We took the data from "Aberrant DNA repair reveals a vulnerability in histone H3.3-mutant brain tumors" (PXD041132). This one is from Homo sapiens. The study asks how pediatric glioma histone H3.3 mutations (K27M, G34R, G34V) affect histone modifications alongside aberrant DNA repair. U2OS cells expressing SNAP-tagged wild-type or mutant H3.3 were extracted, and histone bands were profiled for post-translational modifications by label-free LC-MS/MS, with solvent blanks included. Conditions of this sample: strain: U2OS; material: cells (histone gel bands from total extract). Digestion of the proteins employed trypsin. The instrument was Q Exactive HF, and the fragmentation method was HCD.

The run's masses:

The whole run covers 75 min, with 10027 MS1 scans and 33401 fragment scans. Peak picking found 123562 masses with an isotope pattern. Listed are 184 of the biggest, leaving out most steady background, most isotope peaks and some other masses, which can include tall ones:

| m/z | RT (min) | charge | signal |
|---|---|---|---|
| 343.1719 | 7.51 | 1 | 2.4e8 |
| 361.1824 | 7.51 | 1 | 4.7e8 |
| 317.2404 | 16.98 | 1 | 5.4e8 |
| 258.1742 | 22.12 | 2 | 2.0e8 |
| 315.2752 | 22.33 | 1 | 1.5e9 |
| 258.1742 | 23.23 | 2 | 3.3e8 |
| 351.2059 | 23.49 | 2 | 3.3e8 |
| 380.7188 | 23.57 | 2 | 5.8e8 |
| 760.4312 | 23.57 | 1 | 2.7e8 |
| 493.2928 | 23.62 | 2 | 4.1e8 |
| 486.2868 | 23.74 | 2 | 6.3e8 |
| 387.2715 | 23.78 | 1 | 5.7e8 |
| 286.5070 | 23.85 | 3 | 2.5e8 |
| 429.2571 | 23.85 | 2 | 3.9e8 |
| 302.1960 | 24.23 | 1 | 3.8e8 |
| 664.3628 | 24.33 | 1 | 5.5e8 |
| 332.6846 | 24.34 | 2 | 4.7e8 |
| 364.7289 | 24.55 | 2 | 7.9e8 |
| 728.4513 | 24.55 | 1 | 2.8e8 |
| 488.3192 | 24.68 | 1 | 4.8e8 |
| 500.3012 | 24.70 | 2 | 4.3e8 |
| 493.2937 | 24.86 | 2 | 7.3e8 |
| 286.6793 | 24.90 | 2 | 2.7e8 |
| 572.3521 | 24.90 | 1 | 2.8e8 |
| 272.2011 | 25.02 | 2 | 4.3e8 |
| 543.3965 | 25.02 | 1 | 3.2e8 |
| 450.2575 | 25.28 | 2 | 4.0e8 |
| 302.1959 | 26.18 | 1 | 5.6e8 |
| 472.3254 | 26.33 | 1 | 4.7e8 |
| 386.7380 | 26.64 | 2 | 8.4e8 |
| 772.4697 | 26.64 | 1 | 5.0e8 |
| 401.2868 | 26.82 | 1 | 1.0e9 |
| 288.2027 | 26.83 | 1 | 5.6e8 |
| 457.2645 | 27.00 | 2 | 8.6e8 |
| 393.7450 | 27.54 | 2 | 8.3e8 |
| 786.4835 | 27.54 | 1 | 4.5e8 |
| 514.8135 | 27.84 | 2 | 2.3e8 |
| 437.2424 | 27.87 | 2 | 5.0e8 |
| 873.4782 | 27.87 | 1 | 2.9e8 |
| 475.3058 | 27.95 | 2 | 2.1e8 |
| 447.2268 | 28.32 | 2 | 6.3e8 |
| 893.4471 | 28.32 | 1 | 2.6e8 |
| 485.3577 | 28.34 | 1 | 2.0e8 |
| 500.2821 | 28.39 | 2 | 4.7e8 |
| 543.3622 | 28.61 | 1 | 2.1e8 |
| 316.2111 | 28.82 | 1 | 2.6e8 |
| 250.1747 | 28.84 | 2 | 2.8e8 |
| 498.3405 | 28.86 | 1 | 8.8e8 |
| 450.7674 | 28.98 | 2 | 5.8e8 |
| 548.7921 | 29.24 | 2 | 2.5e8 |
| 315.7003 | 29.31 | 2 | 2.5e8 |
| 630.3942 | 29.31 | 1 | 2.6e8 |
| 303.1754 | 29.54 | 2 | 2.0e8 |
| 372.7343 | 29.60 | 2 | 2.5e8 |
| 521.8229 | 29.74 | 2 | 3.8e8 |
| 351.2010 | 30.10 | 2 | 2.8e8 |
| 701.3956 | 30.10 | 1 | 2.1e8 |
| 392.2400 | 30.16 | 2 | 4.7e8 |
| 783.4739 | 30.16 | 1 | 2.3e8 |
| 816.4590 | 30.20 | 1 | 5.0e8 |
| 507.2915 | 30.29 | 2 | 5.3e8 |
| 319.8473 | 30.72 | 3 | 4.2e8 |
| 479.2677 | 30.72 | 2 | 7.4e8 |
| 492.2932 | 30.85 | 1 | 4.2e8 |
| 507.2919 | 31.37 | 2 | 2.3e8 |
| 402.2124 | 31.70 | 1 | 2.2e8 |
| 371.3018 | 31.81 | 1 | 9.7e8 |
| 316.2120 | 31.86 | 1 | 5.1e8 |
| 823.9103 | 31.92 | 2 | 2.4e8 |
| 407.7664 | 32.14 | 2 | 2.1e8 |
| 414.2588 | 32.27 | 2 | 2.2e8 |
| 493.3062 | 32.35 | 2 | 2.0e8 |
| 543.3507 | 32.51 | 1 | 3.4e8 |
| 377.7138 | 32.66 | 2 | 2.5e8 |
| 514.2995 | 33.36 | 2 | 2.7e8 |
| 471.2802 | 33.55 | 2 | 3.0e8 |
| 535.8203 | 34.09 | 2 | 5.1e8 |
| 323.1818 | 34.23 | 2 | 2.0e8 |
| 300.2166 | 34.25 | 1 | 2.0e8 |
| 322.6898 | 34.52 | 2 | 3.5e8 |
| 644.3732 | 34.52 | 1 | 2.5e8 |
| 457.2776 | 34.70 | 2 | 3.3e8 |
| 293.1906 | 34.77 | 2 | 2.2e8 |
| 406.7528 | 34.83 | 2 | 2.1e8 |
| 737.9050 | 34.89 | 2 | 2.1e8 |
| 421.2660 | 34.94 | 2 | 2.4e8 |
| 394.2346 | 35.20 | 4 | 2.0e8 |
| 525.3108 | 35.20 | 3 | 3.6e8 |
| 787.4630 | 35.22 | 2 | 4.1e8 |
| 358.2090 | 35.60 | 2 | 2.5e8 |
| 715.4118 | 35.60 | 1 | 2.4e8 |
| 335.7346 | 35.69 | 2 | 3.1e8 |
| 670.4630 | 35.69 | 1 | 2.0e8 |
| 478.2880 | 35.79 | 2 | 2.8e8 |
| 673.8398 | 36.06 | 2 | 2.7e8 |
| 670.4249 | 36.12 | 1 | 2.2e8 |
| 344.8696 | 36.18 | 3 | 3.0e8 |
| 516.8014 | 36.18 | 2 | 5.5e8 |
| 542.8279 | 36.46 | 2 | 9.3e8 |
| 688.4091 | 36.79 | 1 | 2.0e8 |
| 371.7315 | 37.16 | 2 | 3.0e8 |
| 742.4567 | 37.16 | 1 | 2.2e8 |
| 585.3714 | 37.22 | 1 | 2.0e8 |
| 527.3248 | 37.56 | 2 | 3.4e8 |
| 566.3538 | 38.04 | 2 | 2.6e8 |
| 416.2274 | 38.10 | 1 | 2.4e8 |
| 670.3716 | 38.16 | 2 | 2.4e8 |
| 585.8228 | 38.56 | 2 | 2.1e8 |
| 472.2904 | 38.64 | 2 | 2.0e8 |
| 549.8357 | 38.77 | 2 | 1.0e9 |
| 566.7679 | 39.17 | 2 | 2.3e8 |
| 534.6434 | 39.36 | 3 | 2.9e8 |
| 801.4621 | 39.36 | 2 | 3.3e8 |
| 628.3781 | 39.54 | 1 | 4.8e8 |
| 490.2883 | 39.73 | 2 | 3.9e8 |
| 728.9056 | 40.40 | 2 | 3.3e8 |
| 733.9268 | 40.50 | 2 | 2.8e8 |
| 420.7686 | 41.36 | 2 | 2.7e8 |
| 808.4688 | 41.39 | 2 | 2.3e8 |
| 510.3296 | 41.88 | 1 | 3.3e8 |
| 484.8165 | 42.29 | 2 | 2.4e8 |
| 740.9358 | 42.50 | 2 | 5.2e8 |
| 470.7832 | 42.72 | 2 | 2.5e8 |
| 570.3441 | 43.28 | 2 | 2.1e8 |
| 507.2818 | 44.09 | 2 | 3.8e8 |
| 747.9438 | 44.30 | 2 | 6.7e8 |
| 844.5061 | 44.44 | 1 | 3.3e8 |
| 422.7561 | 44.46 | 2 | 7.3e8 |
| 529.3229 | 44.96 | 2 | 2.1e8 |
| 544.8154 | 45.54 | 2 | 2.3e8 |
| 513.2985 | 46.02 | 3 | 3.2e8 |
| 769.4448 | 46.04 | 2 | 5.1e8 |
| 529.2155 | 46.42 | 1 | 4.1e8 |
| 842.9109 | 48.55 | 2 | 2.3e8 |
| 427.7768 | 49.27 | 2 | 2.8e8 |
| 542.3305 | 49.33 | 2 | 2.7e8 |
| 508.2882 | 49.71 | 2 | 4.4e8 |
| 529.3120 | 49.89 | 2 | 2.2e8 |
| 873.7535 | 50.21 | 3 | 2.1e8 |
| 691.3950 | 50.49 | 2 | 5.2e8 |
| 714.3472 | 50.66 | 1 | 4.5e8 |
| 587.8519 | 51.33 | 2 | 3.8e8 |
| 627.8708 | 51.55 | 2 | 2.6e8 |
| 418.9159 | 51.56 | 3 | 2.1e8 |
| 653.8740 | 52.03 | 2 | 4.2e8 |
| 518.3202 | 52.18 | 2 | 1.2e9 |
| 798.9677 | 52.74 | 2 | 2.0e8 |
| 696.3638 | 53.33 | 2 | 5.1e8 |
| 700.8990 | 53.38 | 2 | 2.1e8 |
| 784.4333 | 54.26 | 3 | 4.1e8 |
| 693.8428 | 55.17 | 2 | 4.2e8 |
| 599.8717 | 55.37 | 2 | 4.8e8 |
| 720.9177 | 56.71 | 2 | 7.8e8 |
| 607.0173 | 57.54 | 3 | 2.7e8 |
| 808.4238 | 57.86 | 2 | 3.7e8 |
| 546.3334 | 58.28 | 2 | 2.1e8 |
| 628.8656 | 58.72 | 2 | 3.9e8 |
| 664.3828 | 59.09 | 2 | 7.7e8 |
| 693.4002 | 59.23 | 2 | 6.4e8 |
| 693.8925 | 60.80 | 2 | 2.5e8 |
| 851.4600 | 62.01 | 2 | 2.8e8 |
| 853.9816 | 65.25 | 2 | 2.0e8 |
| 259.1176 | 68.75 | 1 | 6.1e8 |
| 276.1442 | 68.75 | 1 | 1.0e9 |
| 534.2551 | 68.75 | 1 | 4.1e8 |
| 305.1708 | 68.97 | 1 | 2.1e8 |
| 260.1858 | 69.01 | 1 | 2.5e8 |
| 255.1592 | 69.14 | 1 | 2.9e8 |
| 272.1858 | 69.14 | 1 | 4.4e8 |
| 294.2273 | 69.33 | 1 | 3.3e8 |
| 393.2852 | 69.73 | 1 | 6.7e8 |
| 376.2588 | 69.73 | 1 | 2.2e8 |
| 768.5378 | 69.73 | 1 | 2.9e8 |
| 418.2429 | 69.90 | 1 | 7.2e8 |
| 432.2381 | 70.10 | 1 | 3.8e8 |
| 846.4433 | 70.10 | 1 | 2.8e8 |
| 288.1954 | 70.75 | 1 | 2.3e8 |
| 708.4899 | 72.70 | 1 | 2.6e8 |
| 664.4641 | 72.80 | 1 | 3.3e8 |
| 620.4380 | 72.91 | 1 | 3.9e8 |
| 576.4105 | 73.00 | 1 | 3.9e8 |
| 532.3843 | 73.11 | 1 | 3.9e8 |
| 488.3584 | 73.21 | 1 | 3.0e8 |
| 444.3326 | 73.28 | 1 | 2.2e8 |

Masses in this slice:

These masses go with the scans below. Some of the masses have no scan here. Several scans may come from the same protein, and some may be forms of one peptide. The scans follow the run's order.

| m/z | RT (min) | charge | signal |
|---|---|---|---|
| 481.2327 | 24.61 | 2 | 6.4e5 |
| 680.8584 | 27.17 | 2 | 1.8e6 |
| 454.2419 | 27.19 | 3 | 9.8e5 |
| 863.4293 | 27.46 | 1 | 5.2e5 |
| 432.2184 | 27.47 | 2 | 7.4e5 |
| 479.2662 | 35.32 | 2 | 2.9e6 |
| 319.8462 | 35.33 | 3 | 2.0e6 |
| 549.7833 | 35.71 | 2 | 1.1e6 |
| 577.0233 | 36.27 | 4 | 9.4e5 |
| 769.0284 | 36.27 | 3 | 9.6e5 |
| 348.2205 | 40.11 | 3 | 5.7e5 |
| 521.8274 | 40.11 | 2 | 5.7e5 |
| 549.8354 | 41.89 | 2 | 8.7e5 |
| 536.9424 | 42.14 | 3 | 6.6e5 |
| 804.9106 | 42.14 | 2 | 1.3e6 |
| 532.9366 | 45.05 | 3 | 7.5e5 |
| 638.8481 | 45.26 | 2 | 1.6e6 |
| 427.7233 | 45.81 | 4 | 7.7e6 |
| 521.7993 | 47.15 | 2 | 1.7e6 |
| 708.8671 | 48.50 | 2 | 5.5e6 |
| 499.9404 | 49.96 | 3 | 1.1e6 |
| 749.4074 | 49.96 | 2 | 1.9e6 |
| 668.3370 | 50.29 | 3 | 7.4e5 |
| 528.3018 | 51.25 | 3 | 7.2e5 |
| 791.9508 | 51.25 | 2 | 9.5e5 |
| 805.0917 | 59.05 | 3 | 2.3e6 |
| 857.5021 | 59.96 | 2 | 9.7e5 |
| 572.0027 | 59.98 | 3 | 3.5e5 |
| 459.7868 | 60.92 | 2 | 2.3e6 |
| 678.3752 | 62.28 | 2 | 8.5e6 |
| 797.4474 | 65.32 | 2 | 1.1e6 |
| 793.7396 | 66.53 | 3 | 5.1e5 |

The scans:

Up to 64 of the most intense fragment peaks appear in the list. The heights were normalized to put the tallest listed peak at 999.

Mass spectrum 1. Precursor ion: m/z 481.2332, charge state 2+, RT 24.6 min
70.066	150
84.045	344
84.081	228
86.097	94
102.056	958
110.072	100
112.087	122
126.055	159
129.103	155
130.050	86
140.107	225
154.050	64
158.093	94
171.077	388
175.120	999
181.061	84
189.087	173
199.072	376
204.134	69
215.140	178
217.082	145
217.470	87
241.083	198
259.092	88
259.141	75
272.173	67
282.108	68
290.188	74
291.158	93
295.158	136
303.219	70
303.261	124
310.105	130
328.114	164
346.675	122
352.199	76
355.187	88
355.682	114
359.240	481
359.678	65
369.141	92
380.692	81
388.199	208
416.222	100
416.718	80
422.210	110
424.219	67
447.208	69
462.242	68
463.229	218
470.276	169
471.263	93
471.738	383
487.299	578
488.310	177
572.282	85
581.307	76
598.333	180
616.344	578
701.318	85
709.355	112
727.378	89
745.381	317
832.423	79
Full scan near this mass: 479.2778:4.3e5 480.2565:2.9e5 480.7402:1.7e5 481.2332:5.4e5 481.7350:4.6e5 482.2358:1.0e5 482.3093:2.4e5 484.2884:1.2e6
Fragment matches: 175.12 is y_1, 359.24 is y_2, 487.30 is y_3, 616.34 is y_4, 745.38 is y_5, 832.42 is y_6, 416.72 is y_6++, 217.08 is b_2, 158.09 is y_1-NH3, 470.28 is y_3-NH3, 598.33 is y_4-H2O, 727.38 is y_5-H2O, 199.07 is b_2-H2O, 328.11 is b_3-H2O, 102.06 is a_1, 189.09 is a_2, 241.08 is EE-H2O internal, 259.09 is EE internal, 84.05 is immonium E-H2O, 112.09 is immonium R-NH3
Rank 1: ESEEQK(+56.03)R, 90%
Protein: Glutamate dehydrogenase 1, mitochondrial (GLUD1, P00367) (or a close relative)

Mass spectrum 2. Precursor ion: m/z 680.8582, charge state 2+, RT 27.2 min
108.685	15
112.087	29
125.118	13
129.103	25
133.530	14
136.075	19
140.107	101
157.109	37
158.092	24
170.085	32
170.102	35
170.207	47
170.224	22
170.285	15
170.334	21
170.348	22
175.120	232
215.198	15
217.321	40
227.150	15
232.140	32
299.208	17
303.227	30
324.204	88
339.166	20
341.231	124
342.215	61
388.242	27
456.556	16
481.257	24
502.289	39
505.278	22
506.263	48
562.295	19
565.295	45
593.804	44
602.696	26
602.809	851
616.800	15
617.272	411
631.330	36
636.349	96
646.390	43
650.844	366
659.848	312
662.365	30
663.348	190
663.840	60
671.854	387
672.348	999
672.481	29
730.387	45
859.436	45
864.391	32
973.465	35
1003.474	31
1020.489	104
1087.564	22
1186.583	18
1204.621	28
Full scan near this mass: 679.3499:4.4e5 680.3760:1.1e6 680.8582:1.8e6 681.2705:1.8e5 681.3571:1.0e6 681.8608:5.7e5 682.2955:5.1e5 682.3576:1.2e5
Fragment matches: 175.12 is y_1, 232.14 is y_2, 388.24 is y_3, 502.29 is y_4, 631.33 is y_5, 1020.49 is y_8, 341.23 is b_2, 730.39 is b_5, 859.44 is b_6, 973.47 is b_7, 565.30 is b_8++, 1186.58 is b_9, 593.80 is b_9++, 157.11 is y_1-H2O, 158.09 is y_1-NH3, 1003.47 is y_8-NH3, 324.20 is b_2-NH3, 671.85 is prec-H2O++, 672.35 is prec-NH3++, 112.09 is immonium R-NH3, 136.08 is immonium Y
Rank 1: K(+56.03)RPYEENRGR, 85%
Protein: Heterogeneous nuclear ribonucleoprotein U-like protein 1 (HNRNPUL1, Q9BUJ2)

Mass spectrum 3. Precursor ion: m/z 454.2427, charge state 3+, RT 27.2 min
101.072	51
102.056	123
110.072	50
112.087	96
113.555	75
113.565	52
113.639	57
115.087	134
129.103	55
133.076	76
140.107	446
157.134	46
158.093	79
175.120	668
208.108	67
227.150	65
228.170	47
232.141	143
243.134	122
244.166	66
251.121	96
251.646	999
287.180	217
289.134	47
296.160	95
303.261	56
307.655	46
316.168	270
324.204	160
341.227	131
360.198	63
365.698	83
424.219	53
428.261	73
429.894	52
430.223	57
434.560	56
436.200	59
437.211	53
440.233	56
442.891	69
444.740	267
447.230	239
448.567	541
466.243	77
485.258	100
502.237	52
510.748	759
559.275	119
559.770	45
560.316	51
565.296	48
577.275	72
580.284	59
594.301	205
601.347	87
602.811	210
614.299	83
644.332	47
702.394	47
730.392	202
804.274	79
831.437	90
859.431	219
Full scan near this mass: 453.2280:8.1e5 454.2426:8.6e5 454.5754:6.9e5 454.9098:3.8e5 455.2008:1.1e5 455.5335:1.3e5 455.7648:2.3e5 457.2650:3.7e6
Same neutral mass as scan 2, in a different charge state and at about the same time. The peaks in common include scan 2's b_2, b_5, b_6, b_8++, y_1 and y_2.
Fragment matches: 175.12 is y_1, 232.14 is y_2, 251.65 is y_4++, 316.17 is y_5++, 510.75 is y_8++, 341.23 is b_2, 601.35 is b_4, 730.39 is b_5, 365.70 is b_5++, 859.43 is b_6, 430.22 is b_6++, 565.30 is b_8++, 158.09 is y_1-NH3, 485.26 is y_4-NH3, 243.13 is y_4-NH3++, 614.30 is y_5-NH3, 307.66 is y_5-NH3++, 502.24 is y_8-NH3++, 580.28 is y_9-NH3++, 324.20 is b_2-NH3, 157.13 is a_1, 702.39 is a_5, 831.44 is a_6, 448.57 is prec-NH3+++, 102.06 is immonium E, 112.09 is immonium R-NH3
Rank 1: K(+56.03)RPYEENRGR, 85% / (+56.03)-KRPYEENRGR, 5%
The site of the modification is ambiguous.
Protein: Heterogeneous nuclear ribonucleoprotein U-like protein 1 (HNRNPUL1, Q9BUJ2)

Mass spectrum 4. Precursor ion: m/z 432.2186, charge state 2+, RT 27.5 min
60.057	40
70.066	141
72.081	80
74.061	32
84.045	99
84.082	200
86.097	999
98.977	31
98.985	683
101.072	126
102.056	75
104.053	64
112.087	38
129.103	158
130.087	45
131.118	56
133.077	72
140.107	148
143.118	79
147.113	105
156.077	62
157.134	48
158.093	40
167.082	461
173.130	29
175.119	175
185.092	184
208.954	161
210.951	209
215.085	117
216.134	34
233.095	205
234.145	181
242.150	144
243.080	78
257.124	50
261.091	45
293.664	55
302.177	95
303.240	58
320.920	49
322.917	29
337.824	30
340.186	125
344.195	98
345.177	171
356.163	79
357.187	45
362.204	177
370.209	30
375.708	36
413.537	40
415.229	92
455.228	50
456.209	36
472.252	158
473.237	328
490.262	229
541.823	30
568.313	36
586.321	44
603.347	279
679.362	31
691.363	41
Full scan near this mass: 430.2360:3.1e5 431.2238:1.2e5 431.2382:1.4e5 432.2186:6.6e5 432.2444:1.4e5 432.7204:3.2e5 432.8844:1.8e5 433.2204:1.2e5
Fragment matches: 147.11 is y_1, 234.15 is y_2, 362.20 is y_3, 490.26 is y_4, 603.35 is y_5, 302.18 is y_5++, 261.09 is b_2, 129.10 is y_1-H2O, 130.09 is y_1-NH3, 216.13 is y_2-H2O, 344.20 is y_3-H2O, 345.18 is y_3-NH3, 472.25 is y_4-H2O, 473.24 is y_4-NH3, 586.32 is y_5-NH3, 293.66 is y_5-NH3++, 243.08 is b_2-H2O, 356.16 is b_3-H2O, 102.06 is a_1, 233.10 is a_2, 242.15 is LQ internal, 257.12 is QQ internal, 370.21 is LQQ internal, 84.05 is immonium E-H2O, 84.08 is immonium K-NH3, 86.10 is immonium L/I, 101.07 is immonium Q, 104.05 is immonium M
Rank 1: EMLQQSK, 95%
Protein: Heat shock protein HSP 90-beta (HSP90AB1, P08238) (or a close relative)

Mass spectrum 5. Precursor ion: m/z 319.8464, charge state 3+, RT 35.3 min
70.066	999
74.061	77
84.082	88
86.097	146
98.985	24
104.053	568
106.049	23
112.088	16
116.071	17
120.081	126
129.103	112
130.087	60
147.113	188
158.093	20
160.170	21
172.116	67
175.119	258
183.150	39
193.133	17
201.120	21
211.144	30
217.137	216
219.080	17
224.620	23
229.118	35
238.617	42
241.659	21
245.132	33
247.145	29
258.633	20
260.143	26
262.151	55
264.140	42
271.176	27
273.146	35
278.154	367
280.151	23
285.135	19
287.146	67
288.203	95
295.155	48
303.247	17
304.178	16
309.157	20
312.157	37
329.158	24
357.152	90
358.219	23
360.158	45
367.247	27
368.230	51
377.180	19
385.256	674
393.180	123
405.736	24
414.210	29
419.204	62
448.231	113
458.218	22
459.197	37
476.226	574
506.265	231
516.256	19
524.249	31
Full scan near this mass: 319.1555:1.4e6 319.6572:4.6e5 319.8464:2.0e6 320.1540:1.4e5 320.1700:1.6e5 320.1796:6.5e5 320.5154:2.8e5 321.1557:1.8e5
Fragment matches: 175.12 is y_1, 288.20 is y_2, 385.26 is y_3, 193.13 is y_3++, 241.66 is y_4++, 405.74 is y_7++, 304.18 is b_2, 419.20 is b_3, 476.23 is b_4, 238.62 is b_4++, 287.15 is b_5++, 158.09 is y_1-NH3, 271.18 is y_2-NH3, 367.25 is y_3-H2O, 368.23 is y_3-NH3, 458.22 is b_4-H2O, 459.20 is b_4-NH3, 448.23 is a_4, 183.15 is PL-CO internal, 211.14 is PL internal, 329.16 is RDG internal, 70.07 is immonium P, 86.10 is immonium L/I, 112.09 is immonium R-NH3, 120.08 is immonium F
Rank 1: FRDGPPLR, 99%
Protein: Eukaryotic translation initiation factor 4H (EIF4H, Q15056)

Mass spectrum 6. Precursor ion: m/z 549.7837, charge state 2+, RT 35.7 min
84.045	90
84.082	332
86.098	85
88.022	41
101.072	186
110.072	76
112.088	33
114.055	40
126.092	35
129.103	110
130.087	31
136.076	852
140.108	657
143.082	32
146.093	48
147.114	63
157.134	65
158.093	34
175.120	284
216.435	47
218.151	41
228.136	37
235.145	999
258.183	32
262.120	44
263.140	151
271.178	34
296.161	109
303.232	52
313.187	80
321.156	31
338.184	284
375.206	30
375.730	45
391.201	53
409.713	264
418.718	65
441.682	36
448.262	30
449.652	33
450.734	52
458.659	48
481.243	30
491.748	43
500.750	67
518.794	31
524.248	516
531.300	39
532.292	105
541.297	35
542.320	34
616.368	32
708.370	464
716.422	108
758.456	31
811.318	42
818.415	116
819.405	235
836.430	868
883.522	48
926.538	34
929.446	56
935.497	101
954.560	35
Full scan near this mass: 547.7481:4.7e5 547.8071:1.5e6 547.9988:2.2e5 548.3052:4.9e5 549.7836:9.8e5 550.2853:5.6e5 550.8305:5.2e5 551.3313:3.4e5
Fragment matches: 175.12 is y_1, 338.18 is y_2, 524.25 is y_4, 708.37 is y_5, 836.43 is y_6, 418.72 is y_6++, 935.50 is y_7, 263.14 is b_2, 391.20 is b_3, 158.09 is y_1-NH3, 321.16 is y_2-NH3, 818.42 is y_6-H2O, 819.41 is y_6-NH3, 409.71 is y_6-H2O++, 235.15 is a_2, 228.14 is VQ internal, 313.19 is QK(+56.03) internal, 84.05 is immonium E-H2O, 101.07 is immonium Q, 112.09 is immonium R-NH3, 136.08 is immonium Y
Rank 1: YVQK(+56.03)GEYR, 90%
Protein: CD44 antigen (CD44, P16070)

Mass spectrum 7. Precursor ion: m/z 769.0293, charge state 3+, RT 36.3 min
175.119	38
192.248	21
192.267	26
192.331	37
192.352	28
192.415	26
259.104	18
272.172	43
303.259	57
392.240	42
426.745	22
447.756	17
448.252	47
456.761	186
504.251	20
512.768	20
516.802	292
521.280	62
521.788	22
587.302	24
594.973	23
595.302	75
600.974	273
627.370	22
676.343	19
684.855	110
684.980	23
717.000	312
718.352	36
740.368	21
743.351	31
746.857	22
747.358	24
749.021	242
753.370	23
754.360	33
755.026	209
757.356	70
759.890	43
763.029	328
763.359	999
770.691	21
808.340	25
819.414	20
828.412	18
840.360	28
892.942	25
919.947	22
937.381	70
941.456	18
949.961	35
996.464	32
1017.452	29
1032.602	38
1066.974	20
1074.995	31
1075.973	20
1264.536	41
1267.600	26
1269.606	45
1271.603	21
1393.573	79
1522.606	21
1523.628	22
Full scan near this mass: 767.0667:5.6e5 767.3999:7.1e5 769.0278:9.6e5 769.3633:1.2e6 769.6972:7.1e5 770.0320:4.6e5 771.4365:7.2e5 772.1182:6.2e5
Fragment matches: 175.12 is y_1, 272.17 is y_2, 627.37 is y_5, 392.24 is y_6++, 456.76 is y_7++, 521.28 is y_8++, 684.86 is y_11++, 259.10 is b_3, 808.34 is b_7, 937.38 is b_8, 1264.54 is b_11, 1393.57 is b_12, 1522.61 is b_13, 1017.45 is b_17++, 447.76 is y_7-H2O++, 448.25 is y_7-NH3++, 512.77 is y_8-NH3++, 676.34 is y_11-NH3++, 740.37 is y_12-H2O++, 949.96 is y_15-NH3++, 763.03 is prec-H2O+++, 763.36 is prec-NH3+++
Rank 1: GSNMDFREPTEEERAQRPR, 99%
Protein: Eukaryotic translation initiation factor 4H (EIF4H, Q15056)

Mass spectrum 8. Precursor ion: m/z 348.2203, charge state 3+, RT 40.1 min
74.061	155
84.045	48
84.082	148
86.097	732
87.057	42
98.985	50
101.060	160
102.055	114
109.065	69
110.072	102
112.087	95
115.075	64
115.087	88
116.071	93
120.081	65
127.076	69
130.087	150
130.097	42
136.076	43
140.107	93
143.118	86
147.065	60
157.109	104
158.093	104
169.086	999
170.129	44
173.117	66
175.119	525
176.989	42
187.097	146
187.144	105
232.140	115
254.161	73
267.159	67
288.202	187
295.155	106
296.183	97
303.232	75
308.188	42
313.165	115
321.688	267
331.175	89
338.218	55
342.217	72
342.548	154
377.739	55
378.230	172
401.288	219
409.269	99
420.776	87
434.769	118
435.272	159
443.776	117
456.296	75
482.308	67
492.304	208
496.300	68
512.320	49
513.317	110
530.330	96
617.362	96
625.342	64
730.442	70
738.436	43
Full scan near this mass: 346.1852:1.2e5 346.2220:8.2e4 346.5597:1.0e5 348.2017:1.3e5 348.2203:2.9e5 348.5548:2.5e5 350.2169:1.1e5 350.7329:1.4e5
Fragment matches: 175.12 is y_1, 288.20 is y_2, 401.29 is y_3, 530.33 is y_4, 617.36 is y_5, 730.44 is y_6, 443.78 is y_7++, 157.11 is b_2++, 321.69 is b_5++, 378.23 is b_6++, 434.77 is b_7++, 158.09 is y_1-NH3, 512.32 is y_4-H2O, 296.18 is b_2-NH3, 409.27 is b_3-NH3, 496.30 is b_4-NH3, 625.34 is b_5-NH3, 738.44 is b_6-NH3, 342.22 is prec-H2O+++, 342.55 is prec-NH3+++, 84.05 is immonium E-H2O, 86.10 is immonium L/I, 102.06 is immonium E, 112.09 is immonium R-NH3
Rank 1: RRLSELLR, 99%
Protein: Heat shock protein HSP 90-beta (HSP90AB1, P08238)

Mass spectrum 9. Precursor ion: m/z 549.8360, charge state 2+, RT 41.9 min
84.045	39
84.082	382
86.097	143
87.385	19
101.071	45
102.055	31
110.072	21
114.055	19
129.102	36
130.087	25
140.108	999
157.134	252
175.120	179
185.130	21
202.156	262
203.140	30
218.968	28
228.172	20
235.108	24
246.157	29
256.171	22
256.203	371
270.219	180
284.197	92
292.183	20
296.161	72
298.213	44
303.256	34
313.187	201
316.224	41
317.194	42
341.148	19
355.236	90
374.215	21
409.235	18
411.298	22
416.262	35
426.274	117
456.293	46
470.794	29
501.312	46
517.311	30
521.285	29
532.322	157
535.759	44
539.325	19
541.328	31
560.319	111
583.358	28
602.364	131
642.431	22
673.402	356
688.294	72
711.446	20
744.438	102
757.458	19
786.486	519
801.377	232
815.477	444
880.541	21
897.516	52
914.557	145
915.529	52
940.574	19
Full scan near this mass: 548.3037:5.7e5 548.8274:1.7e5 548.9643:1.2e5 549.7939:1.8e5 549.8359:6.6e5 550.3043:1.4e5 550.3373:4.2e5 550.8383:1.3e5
Fragment matches: 175.12 is y_1, 374.22 is y_3, 560.32 is y_5, 673.40 is y_6, 744.44 is y_7, 815.48 is y_8, 284.20 is b_2, 355.24 is b_3, 426.27 is b_4, 897.52 is y_9-NH3, 157.13 is a_1, 256.20 is a_2, 541.33 is prec-NH3++, 84.05 is immonium Q-NH3, 86.10 is immonium L/I, 101.07 is immonium Q
Rank 1: K(+56.03)VAAISVAQR, 75% / (+56.03)-KVAAISVAQR, 10%
The site of the modification is ambiguous.
Protein: Probable ATP-dependent RNA helicase DHX40 (DHX40, Q8IX18)

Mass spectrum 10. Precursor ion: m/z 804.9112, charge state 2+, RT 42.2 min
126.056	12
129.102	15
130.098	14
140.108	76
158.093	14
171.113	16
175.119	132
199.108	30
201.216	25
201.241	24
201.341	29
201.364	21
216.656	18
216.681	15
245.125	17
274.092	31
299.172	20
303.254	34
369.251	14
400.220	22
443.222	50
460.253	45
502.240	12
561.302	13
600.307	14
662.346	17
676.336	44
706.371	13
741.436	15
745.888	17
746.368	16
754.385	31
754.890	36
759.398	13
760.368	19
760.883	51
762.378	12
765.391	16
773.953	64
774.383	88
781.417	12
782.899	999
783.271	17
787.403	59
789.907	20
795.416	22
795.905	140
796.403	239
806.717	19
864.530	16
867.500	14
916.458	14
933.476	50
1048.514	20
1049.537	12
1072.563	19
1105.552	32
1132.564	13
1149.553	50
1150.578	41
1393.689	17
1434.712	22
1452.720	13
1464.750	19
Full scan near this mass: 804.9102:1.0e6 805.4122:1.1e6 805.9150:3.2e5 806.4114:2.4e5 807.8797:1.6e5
Fragment matches: 175.12 is y_1, 460.25 is y_4, 561.30 is y_5, 933.48 is y_8, 662.35 is y_11++, 754.39 is y_13++, 199.11 is b_2, 676.34 is b_6, 1048.51 is b_9, 1149.55 is b_10, 1434.71 is b_13, 158.09 is y_1-NH3, 245.13 is y_2-NH3, 443.22 is y_4-NH3, 787.40 is y_7-H2O, 916.46 is y_8-NH3, 1072.56 is y_9-NH3, 1393.69 is y_12-NH3, 745.89 is y_13-NH3++, 1132.56 is b_10-NH3, 171.11 is a_2, 795.91 is prec-H2O++, 796.40 is prec-NH3++, 754.89 is y_13++ isotope
Rank 1: TPSSFRQPFTPTSR, 99%
Protein: Nuclear pore complex protein Nup107 (NUP107, P57740)

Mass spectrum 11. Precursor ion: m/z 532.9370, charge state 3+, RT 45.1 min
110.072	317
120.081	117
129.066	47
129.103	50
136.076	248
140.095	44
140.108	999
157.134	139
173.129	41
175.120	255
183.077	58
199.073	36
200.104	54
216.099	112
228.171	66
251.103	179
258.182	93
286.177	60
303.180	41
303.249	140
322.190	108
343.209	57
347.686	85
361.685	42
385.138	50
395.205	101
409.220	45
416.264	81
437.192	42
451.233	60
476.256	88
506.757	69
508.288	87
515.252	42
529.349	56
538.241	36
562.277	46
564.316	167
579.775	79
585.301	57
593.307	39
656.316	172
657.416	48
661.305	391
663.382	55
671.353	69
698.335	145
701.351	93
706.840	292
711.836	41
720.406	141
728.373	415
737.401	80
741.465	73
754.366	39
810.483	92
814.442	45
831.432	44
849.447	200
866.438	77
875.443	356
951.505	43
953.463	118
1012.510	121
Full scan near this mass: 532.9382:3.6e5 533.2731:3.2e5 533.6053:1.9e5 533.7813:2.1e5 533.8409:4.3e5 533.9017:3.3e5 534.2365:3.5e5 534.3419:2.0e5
Fragment matches: 175.12 is y_1, 395.21 is y_3, 508.29 is y_4, 671.35 is y_5, 728.37 is y_6, 875.44 is y_7, 1012.51 is y_8, 506.76 is y_8++, 656.32 is y_11++, 706.84 is y_12++, 286.18 is b_2, 585.30 is b_5, 361.69 is b_6++, 562.28 is y_9-NH3++, 698.34 is y_12-NH3++, 157.13 is a_1, 258.18 is a_2, 437.19 is GNQH internal, 110.07 is immonium H, 120.08 is immonium F, 136.08 is immonium Y
Rank 1: K(+56.03)TGNQHFGYLYGR, 75% / (+56.03)-KTGNQHFGYLYGR, 15%
The site of the modification is ambiguous.
Protein: Nuclear protein localization protein 4 homolog (NPLOC4, Q8TAT6)

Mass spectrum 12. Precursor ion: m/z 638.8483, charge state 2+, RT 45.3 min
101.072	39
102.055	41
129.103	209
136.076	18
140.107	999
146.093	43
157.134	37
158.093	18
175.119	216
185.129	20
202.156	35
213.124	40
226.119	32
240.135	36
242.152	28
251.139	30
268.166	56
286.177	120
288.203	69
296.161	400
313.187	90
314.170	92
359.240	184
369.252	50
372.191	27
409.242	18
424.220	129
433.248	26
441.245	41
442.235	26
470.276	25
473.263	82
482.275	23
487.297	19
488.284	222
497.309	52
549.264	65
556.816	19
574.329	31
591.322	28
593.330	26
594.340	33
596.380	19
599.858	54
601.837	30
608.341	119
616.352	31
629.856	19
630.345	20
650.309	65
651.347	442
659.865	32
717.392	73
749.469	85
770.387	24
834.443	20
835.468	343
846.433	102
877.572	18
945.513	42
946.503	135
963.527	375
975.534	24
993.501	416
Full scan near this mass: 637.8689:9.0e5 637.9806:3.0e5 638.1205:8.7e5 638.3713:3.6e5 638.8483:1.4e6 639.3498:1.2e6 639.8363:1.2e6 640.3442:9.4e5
Fragment matches: 175.12 is y_1, 288.20 is y_2, 359.24 is y_3, 488.28 is y_4, 651.35 is y_5, 835.47 is y_6, 963.53 is y_7, 574.33 is y_8++, 314.17 is b_2, 442.24 is b_3, 158.09 is y_1-NH3, 470.28 is y_4-H2O, 945.51 is y_7-H2O, 946.50 is y_7-NH3, 473.26 is y_7-H2O++, 296.16 is b_2-H2O, 424.22 is b_3-H2O, 608.34 is b_4-H2O, 102.06 is a_1, 286.18 is a_2, 157.13 is AL-CO internal, 185.13 is AL internal, 313.19 is K(+56.03)Q internal, 497.31 is K(+56.03)QK(+56.03) internal, 101.07 is immonium Q, 136.08 is immonium Y
Rank 1: EK(+56.03)QK(+56.03)YEALR, 90%
Protein: Spliceosome-associated protein CWC27 homolog (CWC27, Q6UX04)

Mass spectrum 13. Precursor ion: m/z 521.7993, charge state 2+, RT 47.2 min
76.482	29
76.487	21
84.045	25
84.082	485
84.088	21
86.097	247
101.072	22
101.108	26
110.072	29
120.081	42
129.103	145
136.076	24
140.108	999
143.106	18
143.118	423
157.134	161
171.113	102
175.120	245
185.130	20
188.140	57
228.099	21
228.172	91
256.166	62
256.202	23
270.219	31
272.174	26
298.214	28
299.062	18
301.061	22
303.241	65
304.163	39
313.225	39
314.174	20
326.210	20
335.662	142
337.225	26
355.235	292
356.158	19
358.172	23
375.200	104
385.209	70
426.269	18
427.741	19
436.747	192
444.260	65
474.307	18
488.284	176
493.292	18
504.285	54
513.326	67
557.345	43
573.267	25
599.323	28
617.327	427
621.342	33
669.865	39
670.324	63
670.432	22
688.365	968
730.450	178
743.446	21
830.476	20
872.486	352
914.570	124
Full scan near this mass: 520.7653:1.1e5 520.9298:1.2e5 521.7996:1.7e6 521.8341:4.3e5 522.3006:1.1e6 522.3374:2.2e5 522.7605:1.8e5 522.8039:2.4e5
Fragment matches: 175.12 is y_1, 304.16 is y_2, 375.20 is y_3, 488.28 is y_4, 617.33 is y_5, 688.37 is y_6, 872.49 is y_7, 436.75 is y_7++, 493.29 is y_8++, 171.11 is b_2, 355.24 is b_3, 426.27 is b_4, 358.17 is y_3-NH3, 427.74 is y_7-H2O++, 337.23 is b_3-H2O, 143.12 is a_2, 157.13 is LA-CO internal, 185.13 is LA internal, 228.17 is K(+56.03)A-CO internal, 256.17 is K(+56.03)A internal, 270.22 is LK(+56.03)-CO internal, 298.21 is LK(+56.03) internal, 314.17 is AEL internal, 385.21 is K(+56.03)AE internal, 84.05 is immonium E-H2O, 86.10 is immonium L/I
Rank 1: GLK(+56.03)AELAER, 90%
Protein: Heterogeneous nuclear ribonucleoprotein U-like protein 1 (HNRNPUL1, Q9BUJ2)

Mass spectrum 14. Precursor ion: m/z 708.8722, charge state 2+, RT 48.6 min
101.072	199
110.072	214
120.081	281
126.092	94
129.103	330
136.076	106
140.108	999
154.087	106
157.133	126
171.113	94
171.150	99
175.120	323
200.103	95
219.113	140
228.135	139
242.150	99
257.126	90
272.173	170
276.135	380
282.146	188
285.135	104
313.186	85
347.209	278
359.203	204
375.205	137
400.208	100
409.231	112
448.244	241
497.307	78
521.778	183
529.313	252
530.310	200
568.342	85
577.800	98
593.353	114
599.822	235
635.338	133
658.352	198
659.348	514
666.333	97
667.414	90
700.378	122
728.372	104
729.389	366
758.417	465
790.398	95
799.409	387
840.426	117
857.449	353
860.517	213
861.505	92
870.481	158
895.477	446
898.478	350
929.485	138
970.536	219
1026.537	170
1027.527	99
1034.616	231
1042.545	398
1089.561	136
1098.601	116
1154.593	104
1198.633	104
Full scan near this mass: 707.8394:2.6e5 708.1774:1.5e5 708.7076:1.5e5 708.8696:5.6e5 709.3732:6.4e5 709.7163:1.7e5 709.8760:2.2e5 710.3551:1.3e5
Fragment matches: 175.12 is y_1, 530.31 is y_4, 659.35 is y_5, 758.42 is y_6, 895.48 is y_7, 448.24 is y_7++, 1042.55 is y_8, 521.78 is y_8++, 1198.63 is y_10, 599.82 is y_10++, 635.34 is y_11++, 219.11 is b_2, 276.14 is b_3, 375.21 is b_4, 347.21 is a_4, 228.14 is AGV internal, 110.07 is immonium H, 120.08 is immonium F
Rank 1: FAGVFHVEK(+56.03)NGR, 90%
Protein: CD44 antigen (CD44, P16070)

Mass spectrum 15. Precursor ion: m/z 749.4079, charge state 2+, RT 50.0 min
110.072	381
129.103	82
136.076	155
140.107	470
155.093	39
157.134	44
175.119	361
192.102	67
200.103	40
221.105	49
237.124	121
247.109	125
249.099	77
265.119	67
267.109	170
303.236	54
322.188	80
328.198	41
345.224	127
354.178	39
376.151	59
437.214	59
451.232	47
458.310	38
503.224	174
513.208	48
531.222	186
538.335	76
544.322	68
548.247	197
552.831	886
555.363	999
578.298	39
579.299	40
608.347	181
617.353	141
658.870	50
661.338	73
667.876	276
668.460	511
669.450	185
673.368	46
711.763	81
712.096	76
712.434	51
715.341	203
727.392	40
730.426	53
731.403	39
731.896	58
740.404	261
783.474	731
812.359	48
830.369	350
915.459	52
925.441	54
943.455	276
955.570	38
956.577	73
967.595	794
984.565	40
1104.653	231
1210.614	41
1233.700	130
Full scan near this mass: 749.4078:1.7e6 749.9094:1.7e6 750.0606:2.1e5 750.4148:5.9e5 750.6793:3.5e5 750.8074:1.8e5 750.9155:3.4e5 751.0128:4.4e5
Fragment matches: 175.12 is y_1, 345.22 is y_3, 458.31 is y_4, 555.36 is y_5, 783.47 is y_7, 967.60 is y_8, 1104.65 is y_9, 552.83 is y_9++, 1233.70 is y_10, 617.35 is y_10++, 667.88 is y_11++, 265.12 is b_2, 531.22 is b_4, 715.34 is b_5, 830.37 is b_6, 943.46 is b_7, 1210.61 is b_10, 328.20 is y_3-NH3, 538.34 is y_5-NH3, 544.32 is y_9-NH3++, 608.35 is y_10-H2O++, 658.87 is y_11-H2O++, 247.11 is b_2-H2O, 376.15 is b_3-H2O, 513.21 is b_4-H2O, 812.36 is b_6-H2O, 925.44 is b_7-H2O, 237.12 is a_2, 503.22 is a_4, 915.46 is a_7, 740.40 is prec-H2O++, 249.10 is EH-H2O internal, 267.11 is EH internal, 322.19 is HK(+56.03) internal, 437.21 is HK(+56.03)D internal, 451.23 is EHK(+56.03) internal, 110.07 is immonium H, 136.08 is immonium Y
Rank 1: YTEHK(+56.03)DIPLGIR, 90%
Protein: Nuclear protein localization protein 4 homolog (NPLOC4, Q8TAT6)

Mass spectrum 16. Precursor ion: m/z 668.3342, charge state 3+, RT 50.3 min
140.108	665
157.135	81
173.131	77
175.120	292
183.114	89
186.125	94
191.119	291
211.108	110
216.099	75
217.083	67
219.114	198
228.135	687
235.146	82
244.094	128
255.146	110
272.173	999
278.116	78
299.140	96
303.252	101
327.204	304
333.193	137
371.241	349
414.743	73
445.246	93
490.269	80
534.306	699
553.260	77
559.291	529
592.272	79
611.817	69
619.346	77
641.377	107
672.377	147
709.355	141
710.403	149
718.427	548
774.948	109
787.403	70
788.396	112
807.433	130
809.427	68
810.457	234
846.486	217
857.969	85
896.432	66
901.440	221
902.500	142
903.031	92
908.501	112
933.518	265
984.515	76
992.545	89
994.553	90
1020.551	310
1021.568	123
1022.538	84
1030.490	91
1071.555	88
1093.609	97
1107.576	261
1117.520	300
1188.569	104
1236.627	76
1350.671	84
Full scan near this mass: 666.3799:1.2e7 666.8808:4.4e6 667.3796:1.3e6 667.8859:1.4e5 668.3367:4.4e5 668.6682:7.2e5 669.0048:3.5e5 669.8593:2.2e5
Fragment matches: 175.12 is y_1, 272.17 is y_2, 371.24 is y_3, 186.13 is y_3++, 534.31 is y_4, 718.43 is y_5, 846.49 is y_6, 933.52 is y_7, 1020.55 is y_8, 1107.58 is y_9, 1236.63 is y_10, 1350.67 is y_11, 228.14 is b_2, 327.20 is b_3, 490.27 is b_4, 255.15 is y_2-NH3, 211.11 is b_2-NH3, 216.10 is SQ internal, 217.08 is ES internal, 244.09 is NE internal, 278.12 is YN internal
Rank 1: INVYYNESSSQK(+56.03)YVPR, 90%
Protein: Tubulin beta-6 chain (TUBB6, Q9BUF5)

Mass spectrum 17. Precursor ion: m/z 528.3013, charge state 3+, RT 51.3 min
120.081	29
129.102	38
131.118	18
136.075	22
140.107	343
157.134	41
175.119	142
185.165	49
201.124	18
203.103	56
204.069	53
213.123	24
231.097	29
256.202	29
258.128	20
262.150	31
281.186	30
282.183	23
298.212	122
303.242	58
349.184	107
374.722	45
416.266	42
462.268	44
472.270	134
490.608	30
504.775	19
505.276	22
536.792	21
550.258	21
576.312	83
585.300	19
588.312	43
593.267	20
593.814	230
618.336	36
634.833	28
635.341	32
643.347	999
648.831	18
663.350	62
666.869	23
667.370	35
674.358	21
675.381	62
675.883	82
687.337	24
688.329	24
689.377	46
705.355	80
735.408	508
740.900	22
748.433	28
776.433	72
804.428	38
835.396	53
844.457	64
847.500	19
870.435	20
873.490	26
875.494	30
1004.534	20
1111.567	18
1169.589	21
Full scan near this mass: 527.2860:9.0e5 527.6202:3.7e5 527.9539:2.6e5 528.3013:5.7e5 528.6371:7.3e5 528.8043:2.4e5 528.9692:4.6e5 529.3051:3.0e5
Fragment matches: 175.12 is y_1, 416.27 is y_3, 472.27 is y_7++, 536.79 is y_8++, 593.81 is y_9++, 643.35 is y_10++, 735.41 is y_11++, 490.61 is y_11+++, 298.21 is b_2, 1169.59 is y_9-NH3, 585.30 is y_9-NH3++, 634.83 is y_10-NH3++, 281.19 is b_2-NH3
Rank 1: LK(+56.03)VNELREELQR, 90%
Protein: Heterogeneous nuclear ribonucleoprotein U-like protein 1 (HNRNPUL1, Q9BUJ2)

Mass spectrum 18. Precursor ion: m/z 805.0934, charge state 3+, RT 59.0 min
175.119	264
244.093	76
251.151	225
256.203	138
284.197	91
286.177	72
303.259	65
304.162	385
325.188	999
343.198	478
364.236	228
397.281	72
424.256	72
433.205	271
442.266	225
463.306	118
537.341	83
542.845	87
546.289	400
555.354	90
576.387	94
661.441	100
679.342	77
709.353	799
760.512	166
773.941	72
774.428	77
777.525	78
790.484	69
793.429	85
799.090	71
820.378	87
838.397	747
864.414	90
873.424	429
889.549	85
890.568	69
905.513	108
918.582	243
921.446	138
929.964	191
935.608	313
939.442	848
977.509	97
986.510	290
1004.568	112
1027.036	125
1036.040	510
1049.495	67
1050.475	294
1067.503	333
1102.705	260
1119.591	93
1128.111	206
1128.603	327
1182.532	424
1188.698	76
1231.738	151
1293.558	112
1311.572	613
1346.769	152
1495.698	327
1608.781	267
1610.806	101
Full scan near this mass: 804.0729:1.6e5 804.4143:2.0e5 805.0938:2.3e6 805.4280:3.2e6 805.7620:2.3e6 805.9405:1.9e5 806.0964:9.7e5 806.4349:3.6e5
Fragment matches: 175.12 is y_1, 304.16 is y_2, 433.21 is y_3, 546.29 is y_4, 709.35 is y_5, 838.40 is y_6, 939.44 is y_7, 1067.50 is y_8, 1182.53 is y_9, 1311.57 is y_10, 1495.70 is y_11, 1608.78 is y_12, 873.42 is y_13++, 929.96 is y_14++, 986.51 is y_15++, 1036.04 is y_16++, 1128.11 is y_17++, 343.20 is b_3, 442.27 is b_4, 555.35 is b_5, 918.58 is b_8, 1102.71 is b_9, 1231.74 is b_10, 1346.77 is b_11, 820.38 is y_6-H2O, 1049.50 is y_8-H2O, 1050.48 is y_8-NH3, 1293.56 is y_10-H2O, 864.41 is y_13-H2O++, 977.51 is y_15-H2O++, 1027.04 is y_16-H2O++, 1119.59 is y_17-NH3++, 325.19 is b_3-H2O, 424.26 is b_4-H2O, 537.34 is b_5-H2O, 542.85 is b_9-H2O++, 799.09 is prec-H2O+++, 244.09 is DQ internal, 251.15 is LH internal, 256.20 is K(+56.03)V-CO internal, 284.20 is K(+56.03)V internal, 286.18 is TK(+56.03) internal, 364.24 is ILH internal, 397.28 is K(+56.03)VI internal, 463.31 is VILH internal, 1128.60 is y_17++ isotope
Rank 1: GTK(+56.03)VILHLK(+56.03)EDQTEYLEER, 90%
Protein: Heat shock protein HSP 90-beta (HSP90AB1, P08238) (or a close relative)

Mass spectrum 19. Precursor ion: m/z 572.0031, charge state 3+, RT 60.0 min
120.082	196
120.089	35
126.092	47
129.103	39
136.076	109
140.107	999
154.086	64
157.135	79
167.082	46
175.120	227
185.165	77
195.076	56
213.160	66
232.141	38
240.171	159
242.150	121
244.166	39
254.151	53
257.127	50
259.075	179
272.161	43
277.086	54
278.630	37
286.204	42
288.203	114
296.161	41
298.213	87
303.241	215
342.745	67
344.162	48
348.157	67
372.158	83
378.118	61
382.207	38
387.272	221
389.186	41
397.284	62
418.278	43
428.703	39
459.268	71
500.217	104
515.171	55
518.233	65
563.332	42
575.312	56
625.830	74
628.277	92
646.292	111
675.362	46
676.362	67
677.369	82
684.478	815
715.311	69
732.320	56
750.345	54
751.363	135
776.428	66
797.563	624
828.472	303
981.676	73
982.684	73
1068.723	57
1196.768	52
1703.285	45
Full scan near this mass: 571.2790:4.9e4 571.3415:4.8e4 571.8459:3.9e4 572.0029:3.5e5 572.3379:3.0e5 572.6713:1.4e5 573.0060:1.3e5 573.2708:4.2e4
Fragment matches: 175.12 is y_1, 288.20 is y_2, 387.27 is y_3, 286.20 is y_4++, 684.48 is y_5, 342.75 is y_5++, 797.56 is y_6, 981.68 is y_7, 1068.72 is y_8, 1196.77 is y_9, 277.09 is b_2, 518.23 is b_4, 646.29 is b_5, 259.08 is b_2-H2O, 372.16 is b_3-H2O, 500.22 is b_4-H2O, 628.28 is b_5-H2O, 715.31 is b_6-H2O, 185.17 is VI-CO internal, 213.16 is VI internal, 242.15 is LQ internal, 244.17 is SK(+56.03)-CO internal, 254.15 is SK(+56.03)-H2O internal, 257.13 is QQ internal, 272.16 is SK(+56.03) internal, 298.21 is K(+56.03)I internal, 389.19 is M(+15.99)LQ internal, 397.28 is LK(+56.03)V internal, 982.68 is y_7 isotope
Rank 1: EM(+15.99)LQQSK(+56.03)ILK(+56.03)VIR, 90%
Protein: Heat shock protein HSP 90-beta (HSP90AB1, P08238) (or a close relative)

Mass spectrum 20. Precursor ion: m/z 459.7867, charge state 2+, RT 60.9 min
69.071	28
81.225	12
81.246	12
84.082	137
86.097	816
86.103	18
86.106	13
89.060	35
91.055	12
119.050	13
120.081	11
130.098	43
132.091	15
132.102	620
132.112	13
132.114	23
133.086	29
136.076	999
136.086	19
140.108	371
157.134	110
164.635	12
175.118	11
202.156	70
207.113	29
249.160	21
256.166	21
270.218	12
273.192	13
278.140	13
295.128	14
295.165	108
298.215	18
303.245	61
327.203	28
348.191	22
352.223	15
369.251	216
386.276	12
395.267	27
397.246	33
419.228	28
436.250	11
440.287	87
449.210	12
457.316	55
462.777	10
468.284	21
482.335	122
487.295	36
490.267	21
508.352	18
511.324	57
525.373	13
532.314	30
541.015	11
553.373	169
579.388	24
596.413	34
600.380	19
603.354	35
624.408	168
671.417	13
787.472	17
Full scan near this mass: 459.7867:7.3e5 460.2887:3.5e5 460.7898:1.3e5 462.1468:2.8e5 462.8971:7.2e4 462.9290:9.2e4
Fragment matches: 132.10 is y_1, 295.17 is y_2, 369.25 is b_2, 482.34 is b_3, 553.37 is b_4, 624.41 is b_5, 787.47 is b_6, 348.19 is y_3-H2O, 419.23 is y_4-H2O, 352.22 is b_2-NH3, 157.13 is a_1, 596.41 is a_5, 256.17 is LAA internal, 270.22 is K(+56.03)L-CO internal, 298.22 is K(+56.03)L internal, 440.29 is K(+56.03)LAA internal, 86.10 is immonium L/I, 136.08 is immonium Y
Rank 1: K(+56.03)K(+56.03)LAAYI, 90%
Protein: Pachytene checkpoint protein 2 homolog (TRIP13, Q15645)

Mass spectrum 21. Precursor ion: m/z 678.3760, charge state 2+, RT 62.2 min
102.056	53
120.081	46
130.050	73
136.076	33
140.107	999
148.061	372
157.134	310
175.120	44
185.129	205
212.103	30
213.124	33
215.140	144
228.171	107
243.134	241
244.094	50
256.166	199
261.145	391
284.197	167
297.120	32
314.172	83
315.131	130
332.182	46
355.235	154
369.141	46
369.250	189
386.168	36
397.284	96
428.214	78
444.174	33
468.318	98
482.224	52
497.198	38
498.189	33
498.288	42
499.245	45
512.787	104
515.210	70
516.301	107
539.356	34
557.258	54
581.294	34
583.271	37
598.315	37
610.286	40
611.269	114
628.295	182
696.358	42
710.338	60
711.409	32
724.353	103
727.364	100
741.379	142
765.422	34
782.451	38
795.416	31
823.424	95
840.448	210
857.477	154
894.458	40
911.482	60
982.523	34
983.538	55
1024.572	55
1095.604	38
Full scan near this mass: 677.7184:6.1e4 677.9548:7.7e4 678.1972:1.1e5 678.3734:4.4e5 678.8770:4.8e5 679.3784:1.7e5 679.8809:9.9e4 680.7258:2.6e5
Fragment matches: 148.06 is y_1, 261.15 is y_2, 332.18 is y_3, 516.30 is y_4, 243.13 is b_2, 314.17 is b_3, 428.21 is b_4, 557.26 is b_5, 628.30 is b_6, 741.38 is b_7, 840.45 is b_8, 1024.57 is b_9, 512.79 is b_9++, 1095.60 is b_10, 130.05 is y_1-H2O, 498.29 is y_4-H2O, 610.29 is b_6-H2O, 611.27 is b_6-NH3, 724.35 is b_7-NH3, 823.42 is b_8-NH3, 215.14 is a_2, 157.13 is AL-CO internal, 185.13 is AL internal, 228.17 is K(+56.03)A-CO internal, 244.09 is NE internal, 256.17 is K(+56.03)A internal, 284.20 is VK(+56.03) internal, 297.12 is EAN-H2O internal, 315.13 is EAN internal, 355.24 is VK(+56.03)A internal, 369.25 is K(+56.03)AL internal, 386.17 is ANEA internal, 397.28 is LVK(+56.03) internal, 444.17 is EANE internal, 468.32 is ALVK(+56.03) internal, 102.06 is immonium E
Rank 1: IEANEALVK(+56.03)ALE, 90%
Protein: ATP synthase F(1) complex subunit delta, mitochondrial (ATP5F1D, P30049)

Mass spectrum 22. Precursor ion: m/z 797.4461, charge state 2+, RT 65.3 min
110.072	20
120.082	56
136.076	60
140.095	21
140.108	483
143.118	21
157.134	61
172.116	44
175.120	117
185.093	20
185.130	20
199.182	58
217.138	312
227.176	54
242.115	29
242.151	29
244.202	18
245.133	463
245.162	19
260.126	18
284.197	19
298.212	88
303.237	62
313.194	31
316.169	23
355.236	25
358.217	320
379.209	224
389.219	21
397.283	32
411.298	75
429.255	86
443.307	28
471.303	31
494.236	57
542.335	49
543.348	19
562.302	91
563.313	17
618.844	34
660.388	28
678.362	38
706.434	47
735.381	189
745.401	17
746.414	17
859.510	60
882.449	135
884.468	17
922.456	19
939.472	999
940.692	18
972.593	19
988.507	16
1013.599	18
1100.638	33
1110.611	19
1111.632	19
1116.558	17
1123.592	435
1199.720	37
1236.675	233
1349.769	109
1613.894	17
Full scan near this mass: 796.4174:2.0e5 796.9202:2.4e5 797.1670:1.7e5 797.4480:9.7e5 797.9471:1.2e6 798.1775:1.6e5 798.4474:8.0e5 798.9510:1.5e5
Fragment matches: 175.12 is y_1, 379.21 is y_3, 494.24 is y_4, 678.36 is y_5, 735.38 is y_6, 882.45 is y_7, 939.47 is y_8, 1123.59 is y_9, 562.30 is y_9++, 1236.68 is y_10, 618.84 is y_10++, 1349.77 is y_11, 245.13 is b_2, 358.22 is b_3, 471.30 is b_4, 859.51 is b_7, 922.46 is y_8-NH3, 217.14 is a_2, 443.31 is a_4, 199.18 is LL-CO internal, 227.18 is LL internal, 242.15 is K(+56.03)G internal, 298.21 is LK(+56.03) internal, 355.24 is LK(+56.03)G internal, 389.22 is K(+56.03)GF internal, 411.30 is LLK(+56.03) internal, 120.08 is immonium F
Rank 1: MLLLK(+56.03)GFGK(+56.03)DGFR, 90%
Protein: Pyridoxine-5'-phosphate oxidase (PNPO, Q9NVS9)

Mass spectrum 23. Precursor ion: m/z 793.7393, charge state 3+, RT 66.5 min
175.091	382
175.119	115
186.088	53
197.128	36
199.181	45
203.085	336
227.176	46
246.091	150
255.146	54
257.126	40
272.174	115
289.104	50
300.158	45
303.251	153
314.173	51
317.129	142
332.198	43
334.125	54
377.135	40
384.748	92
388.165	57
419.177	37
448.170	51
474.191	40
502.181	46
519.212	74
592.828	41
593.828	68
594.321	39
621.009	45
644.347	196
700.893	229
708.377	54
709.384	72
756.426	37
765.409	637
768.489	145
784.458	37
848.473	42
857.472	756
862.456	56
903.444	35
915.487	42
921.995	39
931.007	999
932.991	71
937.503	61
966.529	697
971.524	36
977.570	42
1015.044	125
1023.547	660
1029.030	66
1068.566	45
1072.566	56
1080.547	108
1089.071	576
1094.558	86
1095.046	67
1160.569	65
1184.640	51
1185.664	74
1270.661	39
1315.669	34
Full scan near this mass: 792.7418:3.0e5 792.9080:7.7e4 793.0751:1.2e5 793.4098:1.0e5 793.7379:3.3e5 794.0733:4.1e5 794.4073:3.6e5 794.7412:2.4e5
Fragment matches: 175.12 is y_1, 272.17 is y_2, 768.49 is y_6, 384.75 is y_6++, 593.83 is y_10++, 644.35 is y_11++, 700.89 is y_12++, 765.41 is y_13++, 857.47 is y_14++, 931.01 is y_15++, 966.53 is y_16++, 1023.55 is y_17++, 1089.07 is y_18++, 203.09 is b_2, 334.13 is b_3, 448.17 is b_4, 519.21 is b_5, 255.15 is y_2-NH3, 1068.57 is y_9-NH3, 1270.66 is y_11-NH3, 848.47 is y_14-H2O++, 922.00 is y_15-H2O++, 1015.04 is y_17-NH3++, 1080.55 is y_18-NH3++, 502.18 is b_5-NH3, 175.09 is a_2, 186.09 is NA internal, 246.09 is MN internal, 314.17 is K(+56.03)E internal, 317.13 is MNA internal, 332.20 is FK(+56.03) internal, 377.14 is MMN internal
Rank 1: AMMNAFK(+56.03)EITTMADRINLPR, 90%
Protein: Transcription initiation factor IIB (GTF2B, Q00403)

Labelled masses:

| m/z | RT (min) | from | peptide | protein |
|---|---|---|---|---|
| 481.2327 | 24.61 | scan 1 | ESEEQK(+56.03)R | GLUD1 (or a close relative) |
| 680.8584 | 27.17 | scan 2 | K(+56.03)RPYEENRGR | HNRNPUL1 |
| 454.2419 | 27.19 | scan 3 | K(+56.03)RPYEENRGR (site uncertain) | HNRNPUL1 |
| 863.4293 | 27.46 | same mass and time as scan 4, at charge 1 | EMLQQSK | HSP90AB1 (or a close relative) |
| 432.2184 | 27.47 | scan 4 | EMLQQSK | HSP90AB1 (or a close relative) |
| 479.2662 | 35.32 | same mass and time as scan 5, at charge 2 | FRDGPPLR | EIF4H |
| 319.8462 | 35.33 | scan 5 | FRDGPPLR | EIF4H |
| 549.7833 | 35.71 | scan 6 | YVQK(+56.03)GEYR | CD44 |
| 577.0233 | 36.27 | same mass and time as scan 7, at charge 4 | GSNMDFREPTEEERAQRPR | EIF4H |
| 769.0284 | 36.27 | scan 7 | GSNMDFREPTEEERAQRPR | EIF4H |
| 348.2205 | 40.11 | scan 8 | RRLSELLR | HSP90AB1 |
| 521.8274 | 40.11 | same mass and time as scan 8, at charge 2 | RRLSELLR | HSP90AB1 |
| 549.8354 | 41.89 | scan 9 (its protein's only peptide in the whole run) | K(+56.03)VAAISVAQR (site uncertain) | DHX40 (rests on one peptide) |
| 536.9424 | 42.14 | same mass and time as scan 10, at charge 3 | TPSSFRQPFTPTSR | NUP107 |
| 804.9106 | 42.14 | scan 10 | TPSSFRQPFTPTSR | NUP107 |
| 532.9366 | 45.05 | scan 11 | K(+56.03)TGNQHFGYLYGR (site uncertain) | NPLOC4 |
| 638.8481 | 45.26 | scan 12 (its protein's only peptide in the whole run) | EK(+56.03)QK(+56.03)YEALR | CWC27 (rests on one peptide) |
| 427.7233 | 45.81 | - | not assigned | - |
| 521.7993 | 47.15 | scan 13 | GLK(+56.03)AELAER | HNRNPUL1 |
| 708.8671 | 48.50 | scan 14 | FAGVFHVEK(+56.03)NGR | CD44 |
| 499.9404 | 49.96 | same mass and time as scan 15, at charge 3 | YTEHK(+56.03)DIPLGIR | NPLOC4 |
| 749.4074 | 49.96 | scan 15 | YTEHK(+56.03)DIPLGIR | NPLOC4 |
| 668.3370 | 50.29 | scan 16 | INVYYNESSSQK(+56.03)YVPR | TUBB6 |
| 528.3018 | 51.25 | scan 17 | LK(+56.03)VNELREELQR | HNRNPUL1 |
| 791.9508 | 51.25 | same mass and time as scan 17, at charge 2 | LK(+56.03)VNELREELQR | HNRNPUL1 |
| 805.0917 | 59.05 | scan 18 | GTK(+56.03)VILHLK(+56.03)EDQTEYLEER | HSP90AB1 (or a close relative) |
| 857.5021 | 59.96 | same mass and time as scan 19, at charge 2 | EM(+15.99)LQQSK(+56.03)ILK(+56.03)VIR | HSP90AB1 (or a close relative) |
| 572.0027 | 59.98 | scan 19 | EM(+15.99)LQQSK(+56.03)ILK(+56.03)VIR | HSP90AB1 (or a close relative) |
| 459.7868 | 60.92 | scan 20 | K(+56.03)K(+56.03)LAAYI | TRIP13 |
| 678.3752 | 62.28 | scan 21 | IEANEALVK(+56.03)ALE | ATP5F1D |
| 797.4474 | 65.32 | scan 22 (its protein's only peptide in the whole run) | MLLLK(+56.03)GFGK(+56.03)DGFR | PNPO (rests on one peptide) |
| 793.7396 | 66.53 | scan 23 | AMMNAFK(+56.03)EITTMADRINLPR | GTF2B |

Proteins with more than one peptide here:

- Scans 2, 3, 13 and 17: 3 peptides of Heterogeneous nuclear ribonucleoprotein U-like protein 1 (HNRNPUL1, Q9BUJ2). These scans cover residues 6-17, 24-32 and 172-181 of its 856 residues.
- Scans 4, 8, 18 and 19: 4 peptides of Heat shock protein HSP 90-beta (HSP90AB1, P08238). These scans cover residues 178-196, 393-405 and 449-456 of its 724 residues. 3 of the peptides could also come from a close relative.
- Scans 5 and 7: 2 peptides of Eukaryotic translation initiation factor 4H (EIF4H, Q15056). These scans cover residues 184-210 of its 248 residues.
- Scans 6 and 14: 2 peptides of CD44 antigen (CD44, P16070). These scans cover residues 30-41 and 155-162 of its 742 residues.
- Scans 11 and 15: 2 peptides of Nuclear protein localization protein 4 homolog (NPLOC4, Q8TAT6). These scans cover residues 243-267 of its 608 residues.